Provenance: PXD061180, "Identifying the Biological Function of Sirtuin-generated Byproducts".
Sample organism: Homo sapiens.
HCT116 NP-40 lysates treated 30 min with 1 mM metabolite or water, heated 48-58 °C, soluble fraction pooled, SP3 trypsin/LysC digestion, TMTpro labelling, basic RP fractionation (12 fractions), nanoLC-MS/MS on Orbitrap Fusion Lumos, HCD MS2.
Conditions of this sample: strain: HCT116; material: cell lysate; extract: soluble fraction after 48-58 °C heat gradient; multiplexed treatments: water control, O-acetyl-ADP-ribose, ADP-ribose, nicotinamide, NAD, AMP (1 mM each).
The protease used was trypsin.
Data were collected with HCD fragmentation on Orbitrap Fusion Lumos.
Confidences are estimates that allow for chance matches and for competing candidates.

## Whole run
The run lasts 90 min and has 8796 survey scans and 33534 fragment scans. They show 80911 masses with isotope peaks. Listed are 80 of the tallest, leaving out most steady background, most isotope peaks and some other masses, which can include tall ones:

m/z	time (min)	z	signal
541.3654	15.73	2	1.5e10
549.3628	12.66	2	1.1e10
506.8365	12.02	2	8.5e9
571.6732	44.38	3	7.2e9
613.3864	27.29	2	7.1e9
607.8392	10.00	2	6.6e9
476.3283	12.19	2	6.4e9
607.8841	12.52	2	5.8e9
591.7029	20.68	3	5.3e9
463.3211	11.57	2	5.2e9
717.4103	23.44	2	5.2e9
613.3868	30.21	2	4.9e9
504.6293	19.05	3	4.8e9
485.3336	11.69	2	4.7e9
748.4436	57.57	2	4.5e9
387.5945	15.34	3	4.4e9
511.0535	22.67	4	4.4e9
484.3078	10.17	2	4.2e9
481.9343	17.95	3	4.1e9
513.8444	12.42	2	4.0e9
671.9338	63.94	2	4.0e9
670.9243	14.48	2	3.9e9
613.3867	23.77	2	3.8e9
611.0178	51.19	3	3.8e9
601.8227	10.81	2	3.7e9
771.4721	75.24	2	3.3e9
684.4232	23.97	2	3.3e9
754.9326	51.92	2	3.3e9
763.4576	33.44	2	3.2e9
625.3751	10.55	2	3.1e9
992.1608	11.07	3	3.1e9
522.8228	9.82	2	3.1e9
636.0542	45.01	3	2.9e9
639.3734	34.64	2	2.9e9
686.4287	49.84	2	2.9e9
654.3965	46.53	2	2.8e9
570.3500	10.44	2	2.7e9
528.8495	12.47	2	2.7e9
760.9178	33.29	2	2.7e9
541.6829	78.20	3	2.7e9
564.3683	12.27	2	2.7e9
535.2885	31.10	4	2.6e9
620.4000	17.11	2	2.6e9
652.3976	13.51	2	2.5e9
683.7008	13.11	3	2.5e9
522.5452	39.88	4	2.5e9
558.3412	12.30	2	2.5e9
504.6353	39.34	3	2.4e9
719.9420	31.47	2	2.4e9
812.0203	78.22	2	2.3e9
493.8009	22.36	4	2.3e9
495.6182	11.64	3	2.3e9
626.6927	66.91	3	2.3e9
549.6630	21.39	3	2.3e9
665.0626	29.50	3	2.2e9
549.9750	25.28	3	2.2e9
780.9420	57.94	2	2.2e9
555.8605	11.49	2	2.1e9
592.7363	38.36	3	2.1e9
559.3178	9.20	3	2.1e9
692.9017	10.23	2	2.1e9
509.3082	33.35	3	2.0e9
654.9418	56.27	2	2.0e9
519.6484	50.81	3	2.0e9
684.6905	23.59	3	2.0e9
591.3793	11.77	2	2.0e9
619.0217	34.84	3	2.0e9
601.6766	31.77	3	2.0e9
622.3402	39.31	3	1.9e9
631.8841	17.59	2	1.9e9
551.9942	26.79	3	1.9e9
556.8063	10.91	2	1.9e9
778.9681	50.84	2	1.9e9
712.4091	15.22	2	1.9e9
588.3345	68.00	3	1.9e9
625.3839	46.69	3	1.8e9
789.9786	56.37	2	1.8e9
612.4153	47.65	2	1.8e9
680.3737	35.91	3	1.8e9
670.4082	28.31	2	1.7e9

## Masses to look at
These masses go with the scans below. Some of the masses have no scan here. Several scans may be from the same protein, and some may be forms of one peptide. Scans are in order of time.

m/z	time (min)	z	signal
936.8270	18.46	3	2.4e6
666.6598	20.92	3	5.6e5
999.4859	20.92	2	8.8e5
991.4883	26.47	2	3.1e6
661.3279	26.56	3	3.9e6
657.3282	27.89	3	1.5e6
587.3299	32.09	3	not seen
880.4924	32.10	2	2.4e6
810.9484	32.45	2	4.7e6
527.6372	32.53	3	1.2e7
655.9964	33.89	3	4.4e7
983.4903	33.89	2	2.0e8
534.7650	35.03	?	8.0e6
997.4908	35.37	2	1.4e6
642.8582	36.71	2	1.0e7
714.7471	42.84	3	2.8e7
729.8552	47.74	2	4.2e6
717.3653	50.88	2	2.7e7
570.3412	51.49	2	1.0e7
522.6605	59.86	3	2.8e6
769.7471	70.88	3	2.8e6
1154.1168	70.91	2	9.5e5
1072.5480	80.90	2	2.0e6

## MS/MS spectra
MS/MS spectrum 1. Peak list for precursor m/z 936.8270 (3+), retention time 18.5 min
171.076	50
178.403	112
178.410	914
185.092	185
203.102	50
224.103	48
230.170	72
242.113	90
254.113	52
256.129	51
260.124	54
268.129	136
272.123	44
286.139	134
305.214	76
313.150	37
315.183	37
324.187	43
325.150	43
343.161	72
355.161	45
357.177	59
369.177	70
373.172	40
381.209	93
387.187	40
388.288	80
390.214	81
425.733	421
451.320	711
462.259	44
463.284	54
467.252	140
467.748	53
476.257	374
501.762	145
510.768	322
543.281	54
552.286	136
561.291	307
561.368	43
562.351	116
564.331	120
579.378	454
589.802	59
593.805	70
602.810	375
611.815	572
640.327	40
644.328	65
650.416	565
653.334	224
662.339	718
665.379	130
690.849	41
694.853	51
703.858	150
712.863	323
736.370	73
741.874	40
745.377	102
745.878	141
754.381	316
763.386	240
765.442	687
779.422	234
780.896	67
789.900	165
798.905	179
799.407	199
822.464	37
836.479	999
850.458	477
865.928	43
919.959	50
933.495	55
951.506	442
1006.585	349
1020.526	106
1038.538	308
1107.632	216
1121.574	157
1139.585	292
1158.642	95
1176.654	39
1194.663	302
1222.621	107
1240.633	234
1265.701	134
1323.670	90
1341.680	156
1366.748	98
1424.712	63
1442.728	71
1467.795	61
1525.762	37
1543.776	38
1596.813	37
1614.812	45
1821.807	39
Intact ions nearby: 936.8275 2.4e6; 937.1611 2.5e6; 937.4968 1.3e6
Peptide: (tmtpro)-GTTTNATSTTTTTASTAVADAQK(tmtpro)
Estimated confidence: high
Runners-up: none close
Protein: SAP30-binding protein (SAP30BP, Q9UHR5)
Marked peaks:
m/z 185.092: internal-TT-H2O
m/z 203.102: internal-TT
m/z 242.113: internal-ATS-H2O
m/z 260.124: internal-ATS
m/z 286.139: internal-VAD
m/z 305.214: intact tag
m/z 357.177: internal-AVAD
m/z 451.320: y1
m/z 463.284: b2
m/z 561.368: y2-H2O
m/z 562.351: y2-NH3
m/z 564.331: b3
m/z 579.378: y2
m/z 650.416: y3
m/z 665.379: b4
m/z 765.442: y4
m/z 779.422: b5
m/z 822.464: a6
m/z 836.479: y5
m/z 850.458: b6
m/z 933.495: b7-H2O
m/z 951.506: b7
m/z 1006.585: y7
m/z 1020.526: b8-H2O
m/z 1038.538: b8
m/z 1107.632: y8
m/z 1121.574: b9-H2O
m/z 1139.585: b9
m/z 1176.654: y9-H2O
m/z 1194.663: y9
m/z 1222.621: b10-H2O
m/z 1240.633: b10
m/z 1265.701: y10
m/z 1323.670: b11-H2O
m/z 1341.680: b11
m/z 1366.748: y11
m/z 1424.712: b12-H2O
m/z 1442.728: b12
m/z 1467.795: y12
m/z 1525.762: b13-H2O
m/z 1543.776: b13
m/z 1596.813: b14-H2O
m/z 1614.812: b14

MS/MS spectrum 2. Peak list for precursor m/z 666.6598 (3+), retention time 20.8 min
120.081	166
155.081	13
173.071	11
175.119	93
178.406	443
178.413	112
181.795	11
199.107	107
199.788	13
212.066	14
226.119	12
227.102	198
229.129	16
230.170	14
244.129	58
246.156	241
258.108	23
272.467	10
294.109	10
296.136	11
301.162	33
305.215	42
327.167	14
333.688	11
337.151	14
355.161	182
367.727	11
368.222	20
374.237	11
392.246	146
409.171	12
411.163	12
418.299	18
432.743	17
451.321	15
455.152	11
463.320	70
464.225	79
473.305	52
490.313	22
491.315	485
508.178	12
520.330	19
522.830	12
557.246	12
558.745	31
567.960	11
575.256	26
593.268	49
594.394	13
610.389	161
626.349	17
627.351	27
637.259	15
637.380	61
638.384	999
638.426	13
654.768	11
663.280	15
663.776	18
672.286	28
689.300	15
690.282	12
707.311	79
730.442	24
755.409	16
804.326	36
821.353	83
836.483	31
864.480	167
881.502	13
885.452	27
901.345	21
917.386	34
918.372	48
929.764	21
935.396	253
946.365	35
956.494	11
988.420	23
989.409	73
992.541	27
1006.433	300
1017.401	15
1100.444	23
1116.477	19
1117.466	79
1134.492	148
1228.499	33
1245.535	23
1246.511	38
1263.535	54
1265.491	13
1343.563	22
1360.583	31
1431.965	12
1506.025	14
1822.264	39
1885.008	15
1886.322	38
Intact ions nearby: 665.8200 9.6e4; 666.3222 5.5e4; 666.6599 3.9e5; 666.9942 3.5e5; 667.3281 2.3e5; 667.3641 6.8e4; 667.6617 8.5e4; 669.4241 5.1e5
Peptide: (tmtpro)-SVFPEQANNNEW(diox)AR
Estimated confidence: fairly high
Runners-up: none close
Protein: 26S proteasome non-ATPase regulatory subunit 3 (PSMD3, O43242)
Marked peaks:
m/z 120.081: imm F
m/z 175.119: y1
m/z 199.107: internal-PE-CO
m/z 227.102: internal-PE
m/z 229.129: y2-NH3
m/z 246.156: y2
m/z 258.108: internal-EQ
m/z 305.215: intact tag
m/z 337.151: internal-PEQ-H2O
m/z 355.161: internal-PEQ
m/z 392.246: b1
m/z 463.320: a2
m/z 464.225: y3
m/z 473.305: b2-H2O
m/z 491.315: b2
m/z 558.745: y9-H2O++
m/z 575.256: y4-H2O
m/z 593.268: y4
m/z 610.389: a3
m/z 638.384: b3
m/z 672.286: y11-NH3++
m/z 689.300: y5-H2O
m/z 690.282: y5-NH3
m/z 707.311: y5
m/z 804.326: y6-NH3
m/z 821.353: y6
m/z 836.483: a5
m/z 864.480: b5
m/z 917.386: y7-H2O
m/z 918.372: y7-NH3
m/z 935.396: y7
m/z 988.420: y8-H2O
m/z 989.409: y8-NH3
m/z 992.541: b6
m/z 1006.433: y8
m/z 1116.477: y9-H2O
m/z 1117.466: y9-NH3
m/z 1134.492: y9
m/z 1245.535: y10-H2O
m/z 1246.511: y10-NH3
m/z 1263.535: y10
m/z 1343.563: y11-NH3
m/z 1360.583: y11

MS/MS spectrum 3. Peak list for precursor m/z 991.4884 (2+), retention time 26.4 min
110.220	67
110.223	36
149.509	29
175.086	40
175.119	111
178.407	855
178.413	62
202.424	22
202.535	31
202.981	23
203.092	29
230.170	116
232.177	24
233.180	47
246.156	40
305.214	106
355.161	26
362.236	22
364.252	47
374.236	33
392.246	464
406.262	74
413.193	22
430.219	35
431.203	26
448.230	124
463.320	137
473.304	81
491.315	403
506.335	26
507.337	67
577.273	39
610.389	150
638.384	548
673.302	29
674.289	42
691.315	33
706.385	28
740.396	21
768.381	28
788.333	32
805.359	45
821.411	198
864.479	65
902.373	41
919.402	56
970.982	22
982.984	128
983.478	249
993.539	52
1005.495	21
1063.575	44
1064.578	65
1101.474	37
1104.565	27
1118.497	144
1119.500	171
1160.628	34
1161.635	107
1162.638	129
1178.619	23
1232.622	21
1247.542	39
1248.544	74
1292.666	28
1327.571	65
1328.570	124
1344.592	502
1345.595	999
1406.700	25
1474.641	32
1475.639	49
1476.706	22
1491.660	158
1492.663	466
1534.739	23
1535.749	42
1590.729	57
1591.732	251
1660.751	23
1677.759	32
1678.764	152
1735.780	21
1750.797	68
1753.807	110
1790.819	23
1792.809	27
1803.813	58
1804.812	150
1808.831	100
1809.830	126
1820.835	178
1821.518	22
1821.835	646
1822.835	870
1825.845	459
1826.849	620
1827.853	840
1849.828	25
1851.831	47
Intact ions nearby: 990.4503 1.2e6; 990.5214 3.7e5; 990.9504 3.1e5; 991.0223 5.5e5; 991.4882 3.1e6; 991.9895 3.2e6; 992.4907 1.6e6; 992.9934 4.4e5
Compared with scan 2, this peptide measures about 16.00 Da lighter. The peaks in common include that scan's b1, b2, b3, b5, y1 and y2. Shifted by that mass: that scan's y3 to 448.230, y4 to 577.273, y5 to 691.315, y6 to 805.359, y7 to 919.402.
Peptide: (tmtpro)-SVFPEQANNNEW(ox)AR
Estimated confidence: fairly high
Runners-up: none close
Protein: 26S proteasome non-ATPase regulatory subunit 3 (PSMD3, O43242)
Marked peaks:
m/z 175.119: y1
m/z 246.156: y2
m/z 305.214: intact tag
m/z 355.161: internal-PEQ
m/z 364.252: a1
m/z 392.246: b1
m/z 430.219: y3-H2O
m/z 431.203: y3-NH3
m/z 448.230: y3
m/z 463.320: a2
m/z 473.304: b2-H2O
m/z 491.315: b2
m/z 577.273: y4
m/z 610.389: a3
m/z 638.384: b3
m/z 673.302: y5-H2O
m/z 674.289: y5-NH3
m/z 691.315: y5
m/z 788.333: y6-NH3
m/z 805.359: y6
m/z 864.479: b5
m/z 902.373: y7-NH3
m/z 919.402: y7
m/z 982.984: prec-NH3++
m/z 983.478: prec-NH3++ M+1
m/z 1063.575: b7
m/z 1101.474: y9-NH3
m/z 1118.497: y9
m/z 1119.500: y9 M+1
m/z 1247.542: y10
m/z 1327.571: y11-NH3
m/z 1344.592: y11
m/z 1474.641: y12-NH3
m/z 1475.639: y12-NH3 M+1
m/z 1491.660: y12
m/z 1534.739: b11
m/z 1535.749: b11 M+1
m/z 1590.729: y13
m/z 1790.819: b13-NH3

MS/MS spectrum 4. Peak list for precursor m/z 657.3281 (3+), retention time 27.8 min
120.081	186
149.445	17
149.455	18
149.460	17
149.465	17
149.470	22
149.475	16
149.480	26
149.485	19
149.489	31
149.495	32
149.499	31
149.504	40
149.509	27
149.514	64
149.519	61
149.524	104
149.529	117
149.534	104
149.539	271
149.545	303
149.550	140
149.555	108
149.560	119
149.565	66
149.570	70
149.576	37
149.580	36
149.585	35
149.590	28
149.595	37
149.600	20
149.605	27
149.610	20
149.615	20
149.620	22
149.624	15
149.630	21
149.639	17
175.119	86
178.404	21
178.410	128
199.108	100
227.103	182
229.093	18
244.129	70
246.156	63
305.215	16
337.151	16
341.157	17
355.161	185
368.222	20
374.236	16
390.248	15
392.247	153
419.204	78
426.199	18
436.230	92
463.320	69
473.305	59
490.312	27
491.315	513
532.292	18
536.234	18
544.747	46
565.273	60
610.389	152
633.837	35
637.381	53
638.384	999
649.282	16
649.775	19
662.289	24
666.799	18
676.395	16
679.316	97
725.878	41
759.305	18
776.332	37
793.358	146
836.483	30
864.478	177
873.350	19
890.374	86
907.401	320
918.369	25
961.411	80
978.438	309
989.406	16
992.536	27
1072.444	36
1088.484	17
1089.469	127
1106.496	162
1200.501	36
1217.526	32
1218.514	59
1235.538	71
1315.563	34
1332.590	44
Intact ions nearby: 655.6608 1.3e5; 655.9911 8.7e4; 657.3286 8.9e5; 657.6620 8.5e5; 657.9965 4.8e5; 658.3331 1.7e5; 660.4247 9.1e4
Against scan 3, this peptide measures about 12.00 Da lighter. Recurring here: that scan's b1, b2, b3, b5, y1 and y2. Moved by the same mass: scan 3's y3 to 436.230, y4 to 565.273, y5 to 679.316, y6 to 793.358, y7 to 907.401.
Peptide: (tmtpro)-SVFPEQANNNEW(kyn)AR
Estimated confidence: fairly high
Runners-up: none close
Protein: 26S proteasome non-ATPase regulatory subunit 3 (PSMD3, O43242)
Marked peaks:
m/z 120.081: imm F
m/z 175.119: y1
m/z 199.108: internal-PE-CO
m/z 227.103: internal-PE
m/z 229.093: internal-NN
m/z 246.156: y2
m/z 305.215: intact tag
m/z 337.151: internal-PEQ-H2O
m/z 355.161: internal-PEQ
m/z 392.247: b1
m/z 419.204: y3-NH3
m/z 426.199: internal-PEQA
m/z 436.230: y3
m/z 463.320: a2
m/z 473.305: b2-H2O
m/z 491.315: b2
m/z 544.747: y9-H2O++
m/z 565.273: y4
m/z 610.389: a3
m/z 638.384: b3
m/z 662.289: y5-NH3
m/z 666.799: y11++
m/z 679.316: y5
m/z 776.332: y6-NH3
m/z 793.358: y6
m/z 836.483: a5
m/z 864.478: b5
m/z 890.374: y7-NH3
m/z 907.401: y7
m/z 961.411: y8-NH3
m/z 978.438: y8
m/z 992.536: b6
m/z 1088.484: y9-H2O
m/z 1089.469: y9-NH3
m/z 1106.496: y9
m/z 1217.526: y10-H2O
m/z 1218.514: y10-NH3
m/z 1235.538: y10
m/z 1315.563: y11-NH3
m/z 1332.590: y11

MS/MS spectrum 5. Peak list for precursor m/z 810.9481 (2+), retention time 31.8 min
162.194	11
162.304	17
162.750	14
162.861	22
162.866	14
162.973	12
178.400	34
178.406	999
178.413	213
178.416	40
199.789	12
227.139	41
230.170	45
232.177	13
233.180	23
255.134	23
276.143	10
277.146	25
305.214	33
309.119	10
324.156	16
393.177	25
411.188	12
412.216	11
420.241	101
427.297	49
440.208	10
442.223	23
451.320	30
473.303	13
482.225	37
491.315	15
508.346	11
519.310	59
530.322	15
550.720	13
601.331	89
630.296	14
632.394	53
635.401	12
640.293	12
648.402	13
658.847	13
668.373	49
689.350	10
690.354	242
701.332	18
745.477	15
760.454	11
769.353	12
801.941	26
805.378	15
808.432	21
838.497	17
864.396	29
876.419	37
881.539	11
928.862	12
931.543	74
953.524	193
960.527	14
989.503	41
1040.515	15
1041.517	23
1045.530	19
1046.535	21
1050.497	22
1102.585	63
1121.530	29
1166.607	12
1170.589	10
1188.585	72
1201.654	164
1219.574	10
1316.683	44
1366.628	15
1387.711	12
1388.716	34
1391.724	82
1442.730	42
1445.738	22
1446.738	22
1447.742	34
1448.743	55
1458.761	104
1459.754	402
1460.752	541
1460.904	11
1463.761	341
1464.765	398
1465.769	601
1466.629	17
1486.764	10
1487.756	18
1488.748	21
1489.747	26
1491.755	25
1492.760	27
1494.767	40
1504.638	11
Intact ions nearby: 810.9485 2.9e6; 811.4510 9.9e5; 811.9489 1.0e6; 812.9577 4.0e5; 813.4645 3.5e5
Peptide: (tmtpro)-DVIIADC(cam)GK(tmtpro) + a sodium ion in place of a proton (+21.982 Da) (site open)
Estimated confidence: low
Runners-up: none close
Protein: Peptidyl-prolyl cis-trans isomerase B (PPIB, P23284), if the peptide is right
Marked peaks:
m/z 305.214: intact tag
m/z 420.241: b1
m/z 451.320: y1
m/z 491.315: a2
m/z 508.346: y2
m/z 519.310: b2
m/z 601.331: y8++
m/z 632.394: b3
m/z 668.373: y3
m/z 745.477: b4
m/z 801.941: prec-H2O++
m/z 805.378: y4
m/z 876.419: y5
m/z 953.524: b6
m/z 989.503: y6
m/z 1102.585: y7
m/z 1201.654: y8

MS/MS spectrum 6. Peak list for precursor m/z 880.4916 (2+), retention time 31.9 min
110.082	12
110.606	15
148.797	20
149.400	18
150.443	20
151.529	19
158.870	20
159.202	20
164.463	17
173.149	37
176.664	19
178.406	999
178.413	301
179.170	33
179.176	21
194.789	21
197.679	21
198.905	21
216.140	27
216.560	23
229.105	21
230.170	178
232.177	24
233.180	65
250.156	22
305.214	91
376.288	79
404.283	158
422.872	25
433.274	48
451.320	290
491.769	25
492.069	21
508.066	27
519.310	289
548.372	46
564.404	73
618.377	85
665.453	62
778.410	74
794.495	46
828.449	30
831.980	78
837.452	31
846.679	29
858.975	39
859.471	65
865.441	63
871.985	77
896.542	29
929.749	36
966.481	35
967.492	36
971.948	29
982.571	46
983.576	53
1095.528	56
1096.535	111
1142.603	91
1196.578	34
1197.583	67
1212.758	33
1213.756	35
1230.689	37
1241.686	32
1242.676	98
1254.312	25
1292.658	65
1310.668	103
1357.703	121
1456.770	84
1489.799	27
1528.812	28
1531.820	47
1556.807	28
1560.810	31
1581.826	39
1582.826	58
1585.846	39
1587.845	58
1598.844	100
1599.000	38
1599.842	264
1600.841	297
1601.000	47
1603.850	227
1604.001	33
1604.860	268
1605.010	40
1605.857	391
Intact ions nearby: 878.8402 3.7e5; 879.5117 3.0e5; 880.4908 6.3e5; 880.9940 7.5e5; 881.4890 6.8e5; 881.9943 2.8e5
Peptide: (tmtpro)-VDVC(cam)STETLK(tmtpro)
Estimated confidence: high
Runners-up: none close
Protein: Regulation of nuclear pre-mRNA domain-containing protein 2 (RPRD2, Q5VT52)
Marked peaks:
m/z 305.214: intact tag
m/z 376.288: a1
m/z 404.283: b1
m/z 451.320: y1
m/z 519.310: b2
m/z 564.404: y2
m/z 618.377: b3
m/z 665.453: y3
m/z 778.410: b4
m/z 794.495: y4
m/z 837.452: a5
m/z 865.441: b5
m/z 871.985: prec-NH3++
m/z 966.481: b6
m/z 967.492: b6 M+1
m/z 982.571: y6
m/z 983.576: y6 M+1
m/z 1095.528: b7
m/z 1142.603: y7
m/z 1196.578: b8

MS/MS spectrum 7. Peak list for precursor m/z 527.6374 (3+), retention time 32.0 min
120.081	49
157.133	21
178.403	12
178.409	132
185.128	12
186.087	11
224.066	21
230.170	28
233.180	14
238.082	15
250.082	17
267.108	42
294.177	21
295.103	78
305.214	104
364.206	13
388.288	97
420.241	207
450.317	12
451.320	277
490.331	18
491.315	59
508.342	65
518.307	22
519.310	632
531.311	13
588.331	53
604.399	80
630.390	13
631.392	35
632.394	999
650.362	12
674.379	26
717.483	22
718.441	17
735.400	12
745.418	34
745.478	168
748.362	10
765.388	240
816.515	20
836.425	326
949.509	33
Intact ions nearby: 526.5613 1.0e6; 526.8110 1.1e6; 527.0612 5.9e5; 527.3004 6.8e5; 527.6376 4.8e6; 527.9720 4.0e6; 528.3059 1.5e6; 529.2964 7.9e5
Peptide: (tmtpro)-DVIIAD(-h2o)C(cam)GK(tmtpro)
Estimated confidence: fairly high
Runners-up: none close
Protein: Peptidyl-prolyl cis-trans isomerase B (PPIB, P23284)
Marked peaks:
m/z 157.133: internal-IA-CO
m/z 185.128: internal-IA
m/z 305.214: intact tag
m/z 420.241: b1
m/z 451.320: y1
m/z 490.331: y2-H2O
m/z 491.315: a2
m/z 508.342: y2
m/z 519.310: b2
m/z 604.399: a3
m/z 632.394: b3
m/z 650.362: y3-H2O
m/z 717.483: a4
m/z 745.478: b4
m/z 748.362: y4-NH3
m/z 765.388: y4
m/z 816.515: b5
m/z 836.425: y5
m/z 949.509: y6

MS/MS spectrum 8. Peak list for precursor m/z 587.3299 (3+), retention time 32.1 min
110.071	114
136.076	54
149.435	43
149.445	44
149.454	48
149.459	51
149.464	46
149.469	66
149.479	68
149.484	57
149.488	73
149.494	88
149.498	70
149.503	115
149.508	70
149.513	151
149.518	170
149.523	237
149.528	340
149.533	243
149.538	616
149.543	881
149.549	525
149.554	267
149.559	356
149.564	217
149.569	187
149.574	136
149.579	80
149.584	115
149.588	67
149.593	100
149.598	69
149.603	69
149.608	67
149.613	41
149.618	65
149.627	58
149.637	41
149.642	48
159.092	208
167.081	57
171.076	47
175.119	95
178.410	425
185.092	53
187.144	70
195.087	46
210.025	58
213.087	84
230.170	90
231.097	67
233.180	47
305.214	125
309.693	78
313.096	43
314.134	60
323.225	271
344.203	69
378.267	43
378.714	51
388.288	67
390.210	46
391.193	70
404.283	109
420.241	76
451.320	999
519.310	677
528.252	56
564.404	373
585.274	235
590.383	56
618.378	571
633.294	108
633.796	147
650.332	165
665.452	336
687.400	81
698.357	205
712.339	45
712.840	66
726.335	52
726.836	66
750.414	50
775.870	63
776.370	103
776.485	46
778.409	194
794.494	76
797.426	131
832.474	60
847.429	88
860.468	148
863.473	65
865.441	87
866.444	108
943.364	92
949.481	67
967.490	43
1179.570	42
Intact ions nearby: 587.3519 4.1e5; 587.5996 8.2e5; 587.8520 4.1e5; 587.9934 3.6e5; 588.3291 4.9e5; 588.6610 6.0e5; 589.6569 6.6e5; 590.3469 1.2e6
The same neutral mass as scan 6, in a different charge state and at about the same time. Shared peaks include that scan's b2, b3, b4, b5, y1, y2, y3 and y4.
Peptide: (tmtpro)-VDVC(cam)STETLK(tmtpro)
Estimated confidence: high
Runners-up: none close
Protein: Regulation of nuclear pre-mRNA domain-containing protein 2 (RPRD2, Q5VT52)
Marked peaks:
m/z 305.214: intact tag
m/z 404.283: b1
m/z 451.320: y1
m/z 519.310: b2
m/z 564.404: y2
m/z 590.383: a3
m/z 618.378: b3
m/z 665.452: y3
m/z 750.414: a4
m/z 776.485: y4-H2O
m/z 778.409: b4
m/z 794.494: y4
m/z 847.429: b5-H2O
m/z 865.441: b5

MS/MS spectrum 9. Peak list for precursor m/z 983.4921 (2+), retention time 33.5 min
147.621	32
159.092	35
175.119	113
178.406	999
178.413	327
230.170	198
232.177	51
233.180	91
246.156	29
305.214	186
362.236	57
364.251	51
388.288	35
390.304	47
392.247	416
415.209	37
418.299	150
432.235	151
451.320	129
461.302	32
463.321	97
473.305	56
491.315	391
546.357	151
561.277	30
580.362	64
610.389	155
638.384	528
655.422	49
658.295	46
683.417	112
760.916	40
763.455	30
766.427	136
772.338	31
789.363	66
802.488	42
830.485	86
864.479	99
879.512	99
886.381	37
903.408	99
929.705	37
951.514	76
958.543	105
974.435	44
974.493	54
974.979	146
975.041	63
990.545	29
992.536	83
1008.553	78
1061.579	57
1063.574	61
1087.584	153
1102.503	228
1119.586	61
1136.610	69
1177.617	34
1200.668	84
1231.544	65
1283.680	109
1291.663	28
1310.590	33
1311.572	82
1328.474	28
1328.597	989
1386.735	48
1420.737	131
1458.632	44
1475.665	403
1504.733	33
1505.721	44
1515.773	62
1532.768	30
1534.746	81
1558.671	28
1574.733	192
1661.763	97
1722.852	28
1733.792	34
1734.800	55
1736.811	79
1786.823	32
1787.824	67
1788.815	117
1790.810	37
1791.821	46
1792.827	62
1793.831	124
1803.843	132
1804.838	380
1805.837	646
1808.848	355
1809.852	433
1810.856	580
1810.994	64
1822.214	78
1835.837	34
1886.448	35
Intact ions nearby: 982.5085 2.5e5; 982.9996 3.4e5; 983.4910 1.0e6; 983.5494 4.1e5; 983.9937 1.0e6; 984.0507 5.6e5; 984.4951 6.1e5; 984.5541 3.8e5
Compared with scan 4, this peptide measures about 3.99 Da lighter. Recurring here: that scan's b1, b2, b3, b5, b6, y1 and y2. Shifted by that mass: that scan's y3 to 432.235, y4 to 561.277, y6 to 789.363, y7 to 903.408, y8 to 974.435.
Peptide: (tmtpro)-SVFPEQANNNEWAR
Estimated confidence: high
Runners-up: none close
Protein: 26S proteasome non-ATPase regulatory subunit 3 (PSMD3, O43242)
Marked peaks:
m/z 159.092: imm W
m/z 175.119: y1
m/z 246.156: y2
m/z 305.214: intact tag
m/z 364.251: a1
m/z 392.247: b1
m/z 415.209: y3-NH3
m/z 432.235: y3
m/z 463.321: a2
m/z 473.305: b2-H2O
m/z 491.315: b2
m/z 561.277: y4
m/z 610.389: a3
m/z 638.384: b3
m/z 658.295: y5-NH3
m/z 772.338: y6-NH3
m/z 789.363: y6
m/z 864.479: b5
m/z 886.381: y7-NH3
m/z 903.408: y7
m/z 974.435: y8
m/z 974.493: prec-H2O++
m/z 974.979: prec-NH3++
m/z 992.536: b6
m/z 1063.574: b7
m/z 1102.503: y9
m/z 1177.617: b8
m/z 1231.544: y10
m/z 1291.663: b9
m/z 1310.590: y11-H2O
m/z 1311.572: y11-NH3
m/z 1328.597: y11
m/z 1458.632: y12-NH3
m/z 1475.665: y12
m/z 1534.746: b11
m/z 1574.733: y13

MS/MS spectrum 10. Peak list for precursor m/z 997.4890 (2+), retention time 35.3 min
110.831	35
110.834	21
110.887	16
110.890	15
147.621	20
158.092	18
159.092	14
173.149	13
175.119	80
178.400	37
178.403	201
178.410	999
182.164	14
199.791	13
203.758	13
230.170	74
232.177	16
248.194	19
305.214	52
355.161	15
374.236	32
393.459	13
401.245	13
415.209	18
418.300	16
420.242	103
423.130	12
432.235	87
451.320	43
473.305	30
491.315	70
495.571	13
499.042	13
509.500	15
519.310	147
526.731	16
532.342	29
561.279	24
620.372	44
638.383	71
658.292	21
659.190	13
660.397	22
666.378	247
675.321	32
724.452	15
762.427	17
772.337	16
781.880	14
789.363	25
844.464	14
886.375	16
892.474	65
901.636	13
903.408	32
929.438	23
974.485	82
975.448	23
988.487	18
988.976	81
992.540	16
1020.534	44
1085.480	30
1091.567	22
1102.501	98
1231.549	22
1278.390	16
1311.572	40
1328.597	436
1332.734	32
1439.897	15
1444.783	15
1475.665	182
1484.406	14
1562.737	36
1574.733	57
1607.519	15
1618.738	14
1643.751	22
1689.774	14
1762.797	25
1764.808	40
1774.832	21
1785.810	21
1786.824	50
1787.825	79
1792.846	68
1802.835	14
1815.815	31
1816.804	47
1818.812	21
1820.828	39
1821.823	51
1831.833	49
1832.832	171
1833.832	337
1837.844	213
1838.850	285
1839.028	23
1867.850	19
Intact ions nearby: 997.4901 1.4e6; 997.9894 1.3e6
Compared with scan 9, the neutral mass is about 27.99 Da heavier. Shared peaks include that scan's y4, y6, y7, y9, y10, y11, y12 and y13. Shifted by that mass: scan 9's b1 to 420.242, b2 to 519.310, b3 to 666.378, b5 to 892.474, b6 to 1020.534.
Peptide: (tmtpro)-S(fo)VFPEQANNNEWAR
Estimated confidence: fairly high
Runners-up: none close
Protein: 26S proteasome non-ATPase regulatory subunit 3 (PSMD3, O43242)
Marked peaks:
m/z 158.092: y1-NH3
m/z 159.092: imm W
m/z 175.119: y1
m/z 305.214: intact tag
m/z 355.161: internal-PEQ
m/z 415.209: y3-NH3
m/z 420.242: b1
m/z 432.235: y3
m/z 491.315: a2
m/z 519.310: b2
m/z 561.279: y4
m/z 638.383: a3
m/z 658.292: y5-NH3
m/z 666.378: b3
m/z 675.321: y5
m/z 772.337: y6-NH3
m/z 789.363: y6
m/z 886.375: y7-NH3
m/z 892.474: b5
m/z 903.408: y7
m/z 988.487: prec-H2O++
m/z 988.976: prec-NH3++
m/z 992.540: a6
m/z 1020.534: b6
m/z 1085.480: y9-NH3
m/z 1091.567: b7
m/z 1102.501: y9
m/z 1231.549: y10
m/z 1311.572: y11-NH3
m/z 1328.597: y11
m/z 1475.665: y12
m/z 1562.737: b11
m/z 1574.733: y13
m/z 1802.835: b13-NH3

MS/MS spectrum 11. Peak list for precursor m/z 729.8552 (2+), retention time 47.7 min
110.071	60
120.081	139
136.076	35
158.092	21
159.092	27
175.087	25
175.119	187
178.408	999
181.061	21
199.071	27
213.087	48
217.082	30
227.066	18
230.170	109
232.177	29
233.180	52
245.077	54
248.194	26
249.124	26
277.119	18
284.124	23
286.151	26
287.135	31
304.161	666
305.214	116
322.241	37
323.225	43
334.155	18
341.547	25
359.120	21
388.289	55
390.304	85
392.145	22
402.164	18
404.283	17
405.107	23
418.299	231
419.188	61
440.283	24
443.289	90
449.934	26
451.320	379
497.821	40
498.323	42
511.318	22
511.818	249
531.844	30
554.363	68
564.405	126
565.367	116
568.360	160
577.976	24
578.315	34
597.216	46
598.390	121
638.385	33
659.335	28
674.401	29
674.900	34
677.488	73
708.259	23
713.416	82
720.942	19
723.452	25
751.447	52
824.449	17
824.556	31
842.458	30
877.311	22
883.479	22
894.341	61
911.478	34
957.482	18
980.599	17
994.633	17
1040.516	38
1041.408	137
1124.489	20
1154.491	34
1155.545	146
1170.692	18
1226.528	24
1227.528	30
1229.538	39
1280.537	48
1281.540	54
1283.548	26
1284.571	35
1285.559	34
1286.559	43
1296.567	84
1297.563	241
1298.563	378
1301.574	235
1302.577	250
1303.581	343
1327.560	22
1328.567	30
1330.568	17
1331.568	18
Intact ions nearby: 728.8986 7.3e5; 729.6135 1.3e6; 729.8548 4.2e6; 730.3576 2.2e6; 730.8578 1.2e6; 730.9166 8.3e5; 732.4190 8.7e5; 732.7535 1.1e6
Peptide: (tmtpro)-LFWC(cam)EDER
Estimated confidence: high
Runners-up: none close
Protein: Phenylalanine--tRNA ligase, mitochondrial (FARS2, O95363)
Marked peaks:
m/z 120.081: imm F
m/z 158.092: y1-NH3
m/z 159.092: imm W
m/z 175.119: y1
m/z 286.151: y2-H2O
m/z 287.135: y2-NH3
m/z 304.161: y2
m/z 305.214: intact tag
m/z 390.304: a1
m/z 402.164: y3-NH3
m/z 405.107: internal-C(cam)ED
m/z 418.299: b1
m/z 419.188: y3
m/z 565.367: b2
m/z 708.259: y5
m/z 723.452: a3
m/z 751.447: b3
m/z 877.311: y6-NH3
m/z 883.479: a4
m/z 894.341: y6
m/z 911.478: b4
m/z 1040.516: b5
m/z 1041.408: y7
m/z 1155.545: b6

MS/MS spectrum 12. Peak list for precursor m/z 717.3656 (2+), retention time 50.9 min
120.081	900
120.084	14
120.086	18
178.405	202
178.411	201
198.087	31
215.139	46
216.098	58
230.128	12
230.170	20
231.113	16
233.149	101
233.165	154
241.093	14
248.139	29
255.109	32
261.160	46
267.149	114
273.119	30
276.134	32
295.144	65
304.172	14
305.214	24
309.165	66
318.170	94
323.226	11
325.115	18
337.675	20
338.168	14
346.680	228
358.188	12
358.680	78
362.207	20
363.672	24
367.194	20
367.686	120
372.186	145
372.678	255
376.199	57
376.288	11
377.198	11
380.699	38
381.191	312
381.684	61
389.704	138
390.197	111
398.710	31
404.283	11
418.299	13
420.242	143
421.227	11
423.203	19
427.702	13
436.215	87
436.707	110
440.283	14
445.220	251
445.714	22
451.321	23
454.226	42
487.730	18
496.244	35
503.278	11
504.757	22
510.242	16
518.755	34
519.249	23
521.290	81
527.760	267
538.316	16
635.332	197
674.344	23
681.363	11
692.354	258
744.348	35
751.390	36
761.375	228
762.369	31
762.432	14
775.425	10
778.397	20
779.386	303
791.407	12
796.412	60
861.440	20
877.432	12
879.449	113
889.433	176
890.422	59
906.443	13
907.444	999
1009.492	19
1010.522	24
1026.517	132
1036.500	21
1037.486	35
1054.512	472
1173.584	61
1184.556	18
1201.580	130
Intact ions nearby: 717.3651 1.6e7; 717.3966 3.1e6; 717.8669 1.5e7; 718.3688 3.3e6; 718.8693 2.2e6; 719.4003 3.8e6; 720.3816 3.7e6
Peptide: (tmtpro)-DTNGSQFFIT
Estimated confidence: high
Runners-up: none close
Protein: Peptidyl-prolyl cis-trans isomerase B (PPIB, P23284) (or a close relative)
Marked peaks:
m/z 120.081: imm F
m/z 198.087: internal-TN-H2O
m/z 215.139: y2-H2O
m/z 216.098: internal-TN
m/z 233.149: y2
m/z 233.165: internal-FI-CO
m/z 248.139: internal-QF-CO
m/z 255.109: internal-TNG-H2O
m/z 261.160: internal-FI
m/z 267.149: internal-FF-CO
m/z 273.119: internal-TNG
m/z 276.134: internal-QF
m/z 295.144: internal-FF
m/z 305.214: intact tag
m/z 362.207: y3-H2O
m/z 420.242: b1
m/z 423.203: internal-QFF
m/z 503.278: b2-H2O
m/z 521.290: b2
m/z 635.332: b3
m/z 674.344: b4-H2O
m/z 692.354: b4
m/z 751.390: a5
m/z 761.375: b5-H2O
m/z 779.386: b5
m/z 879.449: a6
m/z 889.433: b6-H2O
m/z 890.422: b6-NH3
m/z 907.444: b6
m/z 1026.517: a7
m/z 1036.500: b7-H2O
m/z 1037.486: b7-NH3
m/z 1054.512: b7
m/z 1173.584: a8
m/z 1184.556: b8-NH3
m/z 1201.580: b8

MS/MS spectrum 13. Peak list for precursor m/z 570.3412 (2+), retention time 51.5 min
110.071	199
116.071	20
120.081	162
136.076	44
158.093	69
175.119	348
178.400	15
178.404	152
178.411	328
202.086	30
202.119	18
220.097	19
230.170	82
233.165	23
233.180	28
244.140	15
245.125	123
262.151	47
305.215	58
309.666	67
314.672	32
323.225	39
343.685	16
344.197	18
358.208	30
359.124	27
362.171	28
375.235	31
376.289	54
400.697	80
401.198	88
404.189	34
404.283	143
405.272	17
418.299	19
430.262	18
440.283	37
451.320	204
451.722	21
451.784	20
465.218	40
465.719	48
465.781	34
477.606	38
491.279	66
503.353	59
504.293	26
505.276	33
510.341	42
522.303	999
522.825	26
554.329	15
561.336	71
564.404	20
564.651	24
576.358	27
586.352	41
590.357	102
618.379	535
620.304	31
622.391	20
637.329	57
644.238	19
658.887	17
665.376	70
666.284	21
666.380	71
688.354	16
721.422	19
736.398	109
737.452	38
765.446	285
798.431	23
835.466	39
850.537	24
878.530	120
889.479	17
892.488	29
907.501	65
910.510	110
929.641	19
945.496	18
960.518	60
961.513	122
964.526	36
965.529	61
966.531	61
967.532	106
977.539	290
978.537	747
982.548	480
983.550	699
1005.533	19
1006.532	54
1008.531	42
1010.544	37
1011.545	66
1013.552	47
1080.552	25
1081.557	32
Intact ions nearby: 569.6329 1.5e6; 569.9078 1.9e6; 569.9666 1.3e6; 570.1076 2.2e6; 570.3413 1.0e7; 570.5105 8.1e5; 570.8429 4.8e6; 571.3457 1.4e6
Peptide: (tmtpro)-VVDFLSR
Estimated confidence: high
Runners-up: none close
Protein: NIF3-like protein 1 (NIF3L1, Q9GZT8)
Marked peaks:
m/z 120.081: imm F
m/z 158.093: y1-NH3
m/z 175.119: y1
m/z 244.140: y2-H2O
m/z 245.125: y2-NH3
m/z 262.151: y2
m/z 305.215: intact tag
m/z 358.208: y3-NH3
m/z 362.171: internal-VDF
m/z 375.235: y3
m/z 376.289: a1
m/z 404.283: b1
m/z 503.353: b2
m/z 504.293: y4-H2O
m/z 505.276: y4-NH3
m/z 522.303: y4
m/z 561.336: prec-H2O++
m/z 618.379: b3
m/z 620.304: y5-NH3
m/z 637.329: y5
m/z 736.398: y6
m/z 737.452: a4
m/z 765.446: b4
m/z 850.537: a5
m/z 878.530: b5

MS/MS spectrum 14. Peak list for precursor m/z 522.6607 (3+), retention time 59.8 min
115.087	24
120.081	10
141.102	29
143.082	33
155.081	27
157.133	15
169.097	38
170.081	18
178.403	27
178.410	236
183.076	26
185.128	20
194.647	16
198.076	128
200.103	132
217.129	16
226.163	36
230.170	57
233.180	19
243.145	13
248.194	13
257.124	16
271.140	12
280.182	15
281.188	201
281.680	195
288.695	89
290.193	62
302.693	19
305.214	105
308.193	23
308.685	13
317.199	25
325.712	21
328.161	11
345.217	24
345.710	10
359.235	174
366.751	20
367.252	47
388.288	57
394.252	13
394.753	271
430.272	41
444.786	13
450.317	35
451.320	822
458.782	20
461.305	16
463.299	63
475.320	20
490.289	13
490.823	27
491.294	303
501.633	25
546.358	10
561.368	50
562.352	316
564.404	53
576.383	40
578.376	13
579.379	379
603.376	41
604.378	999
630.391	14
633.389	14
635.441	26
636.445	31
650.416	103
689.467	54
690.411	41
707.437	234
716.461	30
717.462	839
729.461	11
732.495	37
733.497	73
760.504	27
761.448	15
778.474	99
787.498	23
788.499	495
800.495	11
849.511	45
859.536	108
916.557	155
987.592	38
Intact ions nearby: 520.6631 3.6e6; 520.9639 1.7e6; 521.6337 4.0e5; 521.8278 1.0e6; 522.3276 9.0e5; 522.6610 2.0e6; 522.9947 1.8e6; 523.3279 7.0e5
Peptide: (tmtpro)-WLLAAGAQK(tmtpro)
Estimated confidence: high
Runners-up: none close
Protein: Tripeptidyl-peptidase 1 (TPP1, O14773)
Marked peaks:
m/z 115.087: internal-AA-CO
m/z 143.082: internal-AA
m/z 157.133: internal-LA-CO
m/z 185.128: internal-LA
m/z 200.103: internal-AQ
m/z 226.163: y1++
m/z 257.124: internal-GAQ
m/z 271.140: internal-AAGA
m/z 281.680: y2-NH3++
m/z 290.193: y2++
m/z 305.214: intact tag
m/z 317.199: y3-NH3++
m/z 325.712: y3++
m/z 328.161: internal-AGAQ
m/z 345.710: y4-NH3++
m/z 451.320: y1
m/z 463.299: a1
m/z 491.294: b1
m/z 561.368: y2-H2O
m/z 562.352: y2-NH3
m/z 576.383: a2
m/z 579.379: y2
m/z 604.378: b2
m/z 633.389: y3-NH3
m/z 650.416: y3
m/z 689.467: a3
m/z 690.411: y4-NH3
m/z 707.437: y4
m/z 717.462: b3
m/z 760.504: a4
m/z 761.448: y5-NH3
m/z 778.474: y5
m/z 788.499: b4
m/z 849.511: y6
m/z 859.536: b5
m/z 916.557: b6
m/z 987.592: b7

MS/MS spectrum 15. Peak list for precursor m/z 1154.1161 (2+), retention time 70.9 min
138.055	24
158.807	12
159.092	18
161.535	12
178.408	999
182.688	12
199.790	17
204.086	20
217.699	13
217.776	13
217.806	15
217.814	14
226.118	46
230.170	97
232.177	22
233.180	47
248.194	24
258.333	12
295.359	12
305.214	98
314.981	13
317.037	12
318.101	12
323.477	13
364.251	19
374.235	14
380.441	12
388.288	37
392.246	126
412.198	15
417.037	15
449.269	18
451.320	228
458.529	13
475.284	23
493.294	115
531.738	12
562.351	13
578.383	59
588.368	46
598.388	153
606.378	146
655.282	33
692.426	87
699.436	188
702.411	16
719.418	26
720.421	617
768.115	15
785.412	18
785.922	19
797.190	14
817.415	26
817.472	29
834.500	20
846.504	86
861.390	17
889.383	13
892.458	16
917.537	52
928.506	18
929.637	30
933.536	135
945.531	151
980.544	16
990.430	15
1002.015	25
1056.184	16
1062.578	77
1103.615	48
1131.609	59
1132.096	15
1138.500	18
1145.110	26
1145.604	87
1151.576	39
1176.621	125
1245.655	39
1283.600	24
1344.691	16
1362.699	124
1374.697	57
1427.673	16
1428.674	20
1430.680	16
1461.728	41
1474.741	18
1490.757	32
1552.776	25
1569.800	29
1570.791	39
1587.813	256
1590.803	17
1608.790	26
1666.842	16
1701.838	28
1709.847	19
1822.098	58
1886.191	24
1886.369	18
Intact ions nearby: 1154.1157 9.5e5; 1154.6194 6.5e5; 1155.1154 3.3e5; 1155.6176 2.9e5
Peptide: (tmtpro)-STLNPQWNESFTFK(tmtpro)
Estimated confidence: high
Runners-up: none close
Protein: Protein kinase C alpha type (PRKCA, P17252)
Marked peaks:
m/z 159.092: imm W
m/z 226.118: internal-PQ
m/z 305.214: intact tag
m/z 364.251: a1
m/z 392.246: b1
m/z 412.198: internal-PQW
m/z 451.320: y1
m/z 475.284: b2-H2O
m/z 493.294: b2
m/z 578.383: a3
m/z 588.368: b3-H2O
m/z 598.388: y2
m/z 606.378: b3
m/z 655.282: internal-PQWNE
m/z 692.426: a4
m/z 699.436: y3
m/z 702.411: b4-H2O
m/z 720.421: b4
m/z 817.472: b5
m/z 846.504: y4
m/z 917.537: a6
m/z 928.506: b6-NH3
m/z 933.536: y5
m/z 945.531: b6
m/z 1062.578: y6
m/z 1103.615: a7
m/z 1131.609: b7
m/z 1145.110: prec-H2O++
m/z 1145.604: prec-NH3++
m/z 1176.621: y7
m/z 1245.655: b8
m/z 1344.691: y8-H2O
m/z 1362.699: y8
m/z 1374.697: b9
m/z 1461.728: b10
m/z 1490.757: y9
m/z 1569.800: y10-H2O
m/z 1570.791: y10-NH3
m/z 1587.813: y10
m/z 1608.790: b11
m/z 1709.847: b12

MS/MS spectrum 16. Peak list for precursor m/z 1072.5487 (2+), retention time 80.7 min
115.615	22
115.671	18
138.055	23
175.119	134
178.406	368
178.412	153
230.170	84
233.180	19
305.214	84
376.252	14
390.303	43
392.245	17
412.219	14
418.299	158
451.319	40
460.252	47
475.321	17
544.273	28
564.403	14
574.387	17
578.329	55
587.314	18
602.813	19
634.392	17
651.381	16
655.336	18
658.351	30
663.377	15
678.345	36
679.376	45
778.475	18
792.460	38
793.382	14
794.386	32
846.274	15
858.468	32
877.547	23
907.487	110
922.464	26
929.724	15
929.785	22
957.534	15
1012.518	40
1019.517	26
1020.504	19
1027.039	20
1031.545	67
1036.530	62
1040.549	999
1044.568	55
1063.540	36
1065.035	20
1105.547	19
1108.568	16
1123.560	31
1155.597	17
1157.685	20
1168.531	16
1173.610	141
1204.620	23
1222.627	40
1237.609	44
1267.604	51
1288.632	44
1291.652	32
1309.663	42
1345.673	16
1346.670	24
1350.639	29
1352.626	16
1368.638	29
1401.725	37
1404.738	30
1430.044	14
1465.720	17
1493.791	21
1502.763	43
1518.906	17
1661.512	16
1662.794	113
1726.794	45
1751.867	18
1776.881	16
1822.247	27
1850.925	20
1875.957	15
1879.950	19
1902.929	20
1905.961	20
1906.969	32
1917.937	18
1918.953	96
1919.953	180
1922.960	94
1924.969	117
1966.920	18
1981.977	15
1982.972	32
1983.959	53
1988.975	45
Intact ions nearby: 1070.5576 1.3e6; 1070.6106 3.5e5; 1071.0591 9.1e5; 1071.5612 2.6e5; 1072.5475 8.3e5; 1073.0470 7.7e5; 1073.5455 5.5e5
Peptide: (tmtpro)-LC(cam)TLDESVSLATM(ox)IDR
Estimated confidence: high
Runners-up: none close
Protein: NIF3-like protein 1 (NIF3L1, Q9GZT8)
Marked peaks:
m/z 175.119: y1
m/z 305.214: intact tag
m/z 390.303: a1
m/z 418.299: b1
m/z 578.329: b2
m/z 587.314: y5-CH4SO
m/z 651.381: a3
m/z 658.351: y6-CH4SO
m/z 679.376: b3
m/z 792.460: b4
m/z 858.468: y8-CH4SO
m/z 907.487: b5
m/z 922.464: y8
m/z 957.534: y9-CH4SO
m/z 1036.530: b6
m/z 1040.549: prec-CH4SO++
m/z 1044.568: y10-CH4SO
m/z 1063.540: prec-H2O++
m/z 1105.547: b7-H2O
m/z 1108.568: y10
m/z 1123.560: b7
m/z 1173.610: y11-CH4SO
m/z 1204.620: b8-H2O
m/z 1222.627: b8
m/z 1237.609: y11
m/z 1288.632: y12-CH4SO
m/z 1291.652: b9-H2O
m/z 1309.663: b9
m/z 1352.626: y12
m/z 1401.725: y13-CH4SO
m/z 1404.738: b10-H2O
m/z 1465.720: y13
m/z 1493.791: b11
m/z 1502.763: y14-CH4SO
m/z 1662.794: y15-CH4SO
m/z 1726.794: y15

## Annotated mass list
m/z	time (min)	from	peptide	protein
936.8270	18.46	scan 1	(tmtpro)-GTTTNATSTTTTTASTAVADAQK(tmtpro)	SAP30BP
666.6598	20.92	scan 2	(tmtpro)-SVFPEQANNNEW(diox)AR	PSMD3
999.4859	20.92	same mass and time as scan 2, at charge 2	(tmtpro)-SVFPEQANNNEW(diox)AR	PSMD3
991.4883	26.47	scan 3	(tmtpro)-SVFPEQANNNEW(ox)AR	PSMD3
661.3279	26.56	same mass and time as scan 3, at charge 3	(tmtpro)-SVFPEQANNNEW(ox)AR	PSMD3
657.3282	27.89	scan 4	(tmtpro)-SVFPEQANNNEW(kyn)AR	PSMD3
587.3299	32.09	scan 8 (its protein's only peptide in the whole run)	(tmtpro)-VDVC(cam)STETLK(tmtpro)	RPRD2 (rests on one peptide)
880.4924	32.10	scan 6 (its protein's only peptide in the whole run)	(tmtpro)-VDVC(cam)STETLK(tmtpro)	RPRD2 (rests on one peptide)
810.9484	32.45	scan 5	(tmtpro)-DVIIADC(cam)GK(tmtpro), carrying a sodium ion in place of a proton (+21.982 Da) at an undetermined site (only a guess)	PPIB, if the peptide is right
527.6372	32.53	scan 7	(tmtpro)-DVIIAD(-h2o)C(cam)GK(tmtpro)	PPIB
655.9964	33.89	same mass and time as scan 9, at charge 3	(tmtpro)-SVFPEQANNNEWAR	PSMD3
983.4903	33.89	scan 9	(tmtpro)-SVFPEQANNNEWAR	PSMD3
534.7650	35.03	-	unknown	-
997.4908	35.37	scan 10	(tmtpro)-S(fo)VFPEQANNNEWAR	PSMD3
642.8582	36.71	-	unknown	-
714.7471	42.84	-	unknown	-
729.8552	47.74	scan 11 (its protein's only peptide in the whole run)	(tmtpro)-LFWC(cam)EDER	FARS2 (rests on one peptide)
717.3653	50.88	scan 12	(tmtpro)-DTNGSQFFIT	PPIB (or a close relative)
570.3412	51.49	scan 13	(tmtpro)-VVDFLSR	NIF3L1
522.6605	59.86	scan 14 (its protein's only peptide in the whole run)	(tmtpro)-WLLAAGAQK(tmtpro)	TPP1 (rests on one peptide)
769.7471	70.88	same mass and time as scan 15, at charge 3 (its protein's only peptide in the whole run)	(tmtpro)-STLNPQWNESFTFK(tmtpro)	PRKCA (rests on one peptide)
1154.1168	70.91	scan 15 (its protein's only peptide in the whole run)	(tmtpro)-STLNPQWNESFTFK(tmtpro)	PRKCA (rests on one peptide)
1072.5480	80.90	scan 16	(tmtpro)-LC(cam)TLDESVSLATM(ox)IDR	NIF3L1

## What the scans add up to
- Scans 7 and 12: 2 peptides of Peptidyl-prolyl cis-trans isomerase B (PPIB, P23284). These scans cover residues 146-155 and 196-204 of its 216 residues. 1 of the peptides could also come from a close relative. Scan 5 may belong here too.
- Scans 13 and 16: 2 peptides of NIF3-like protein 1 (NIF3L1, Q9GZT8). These scans cover residues 221-227 and 253-268 of its 377 residues.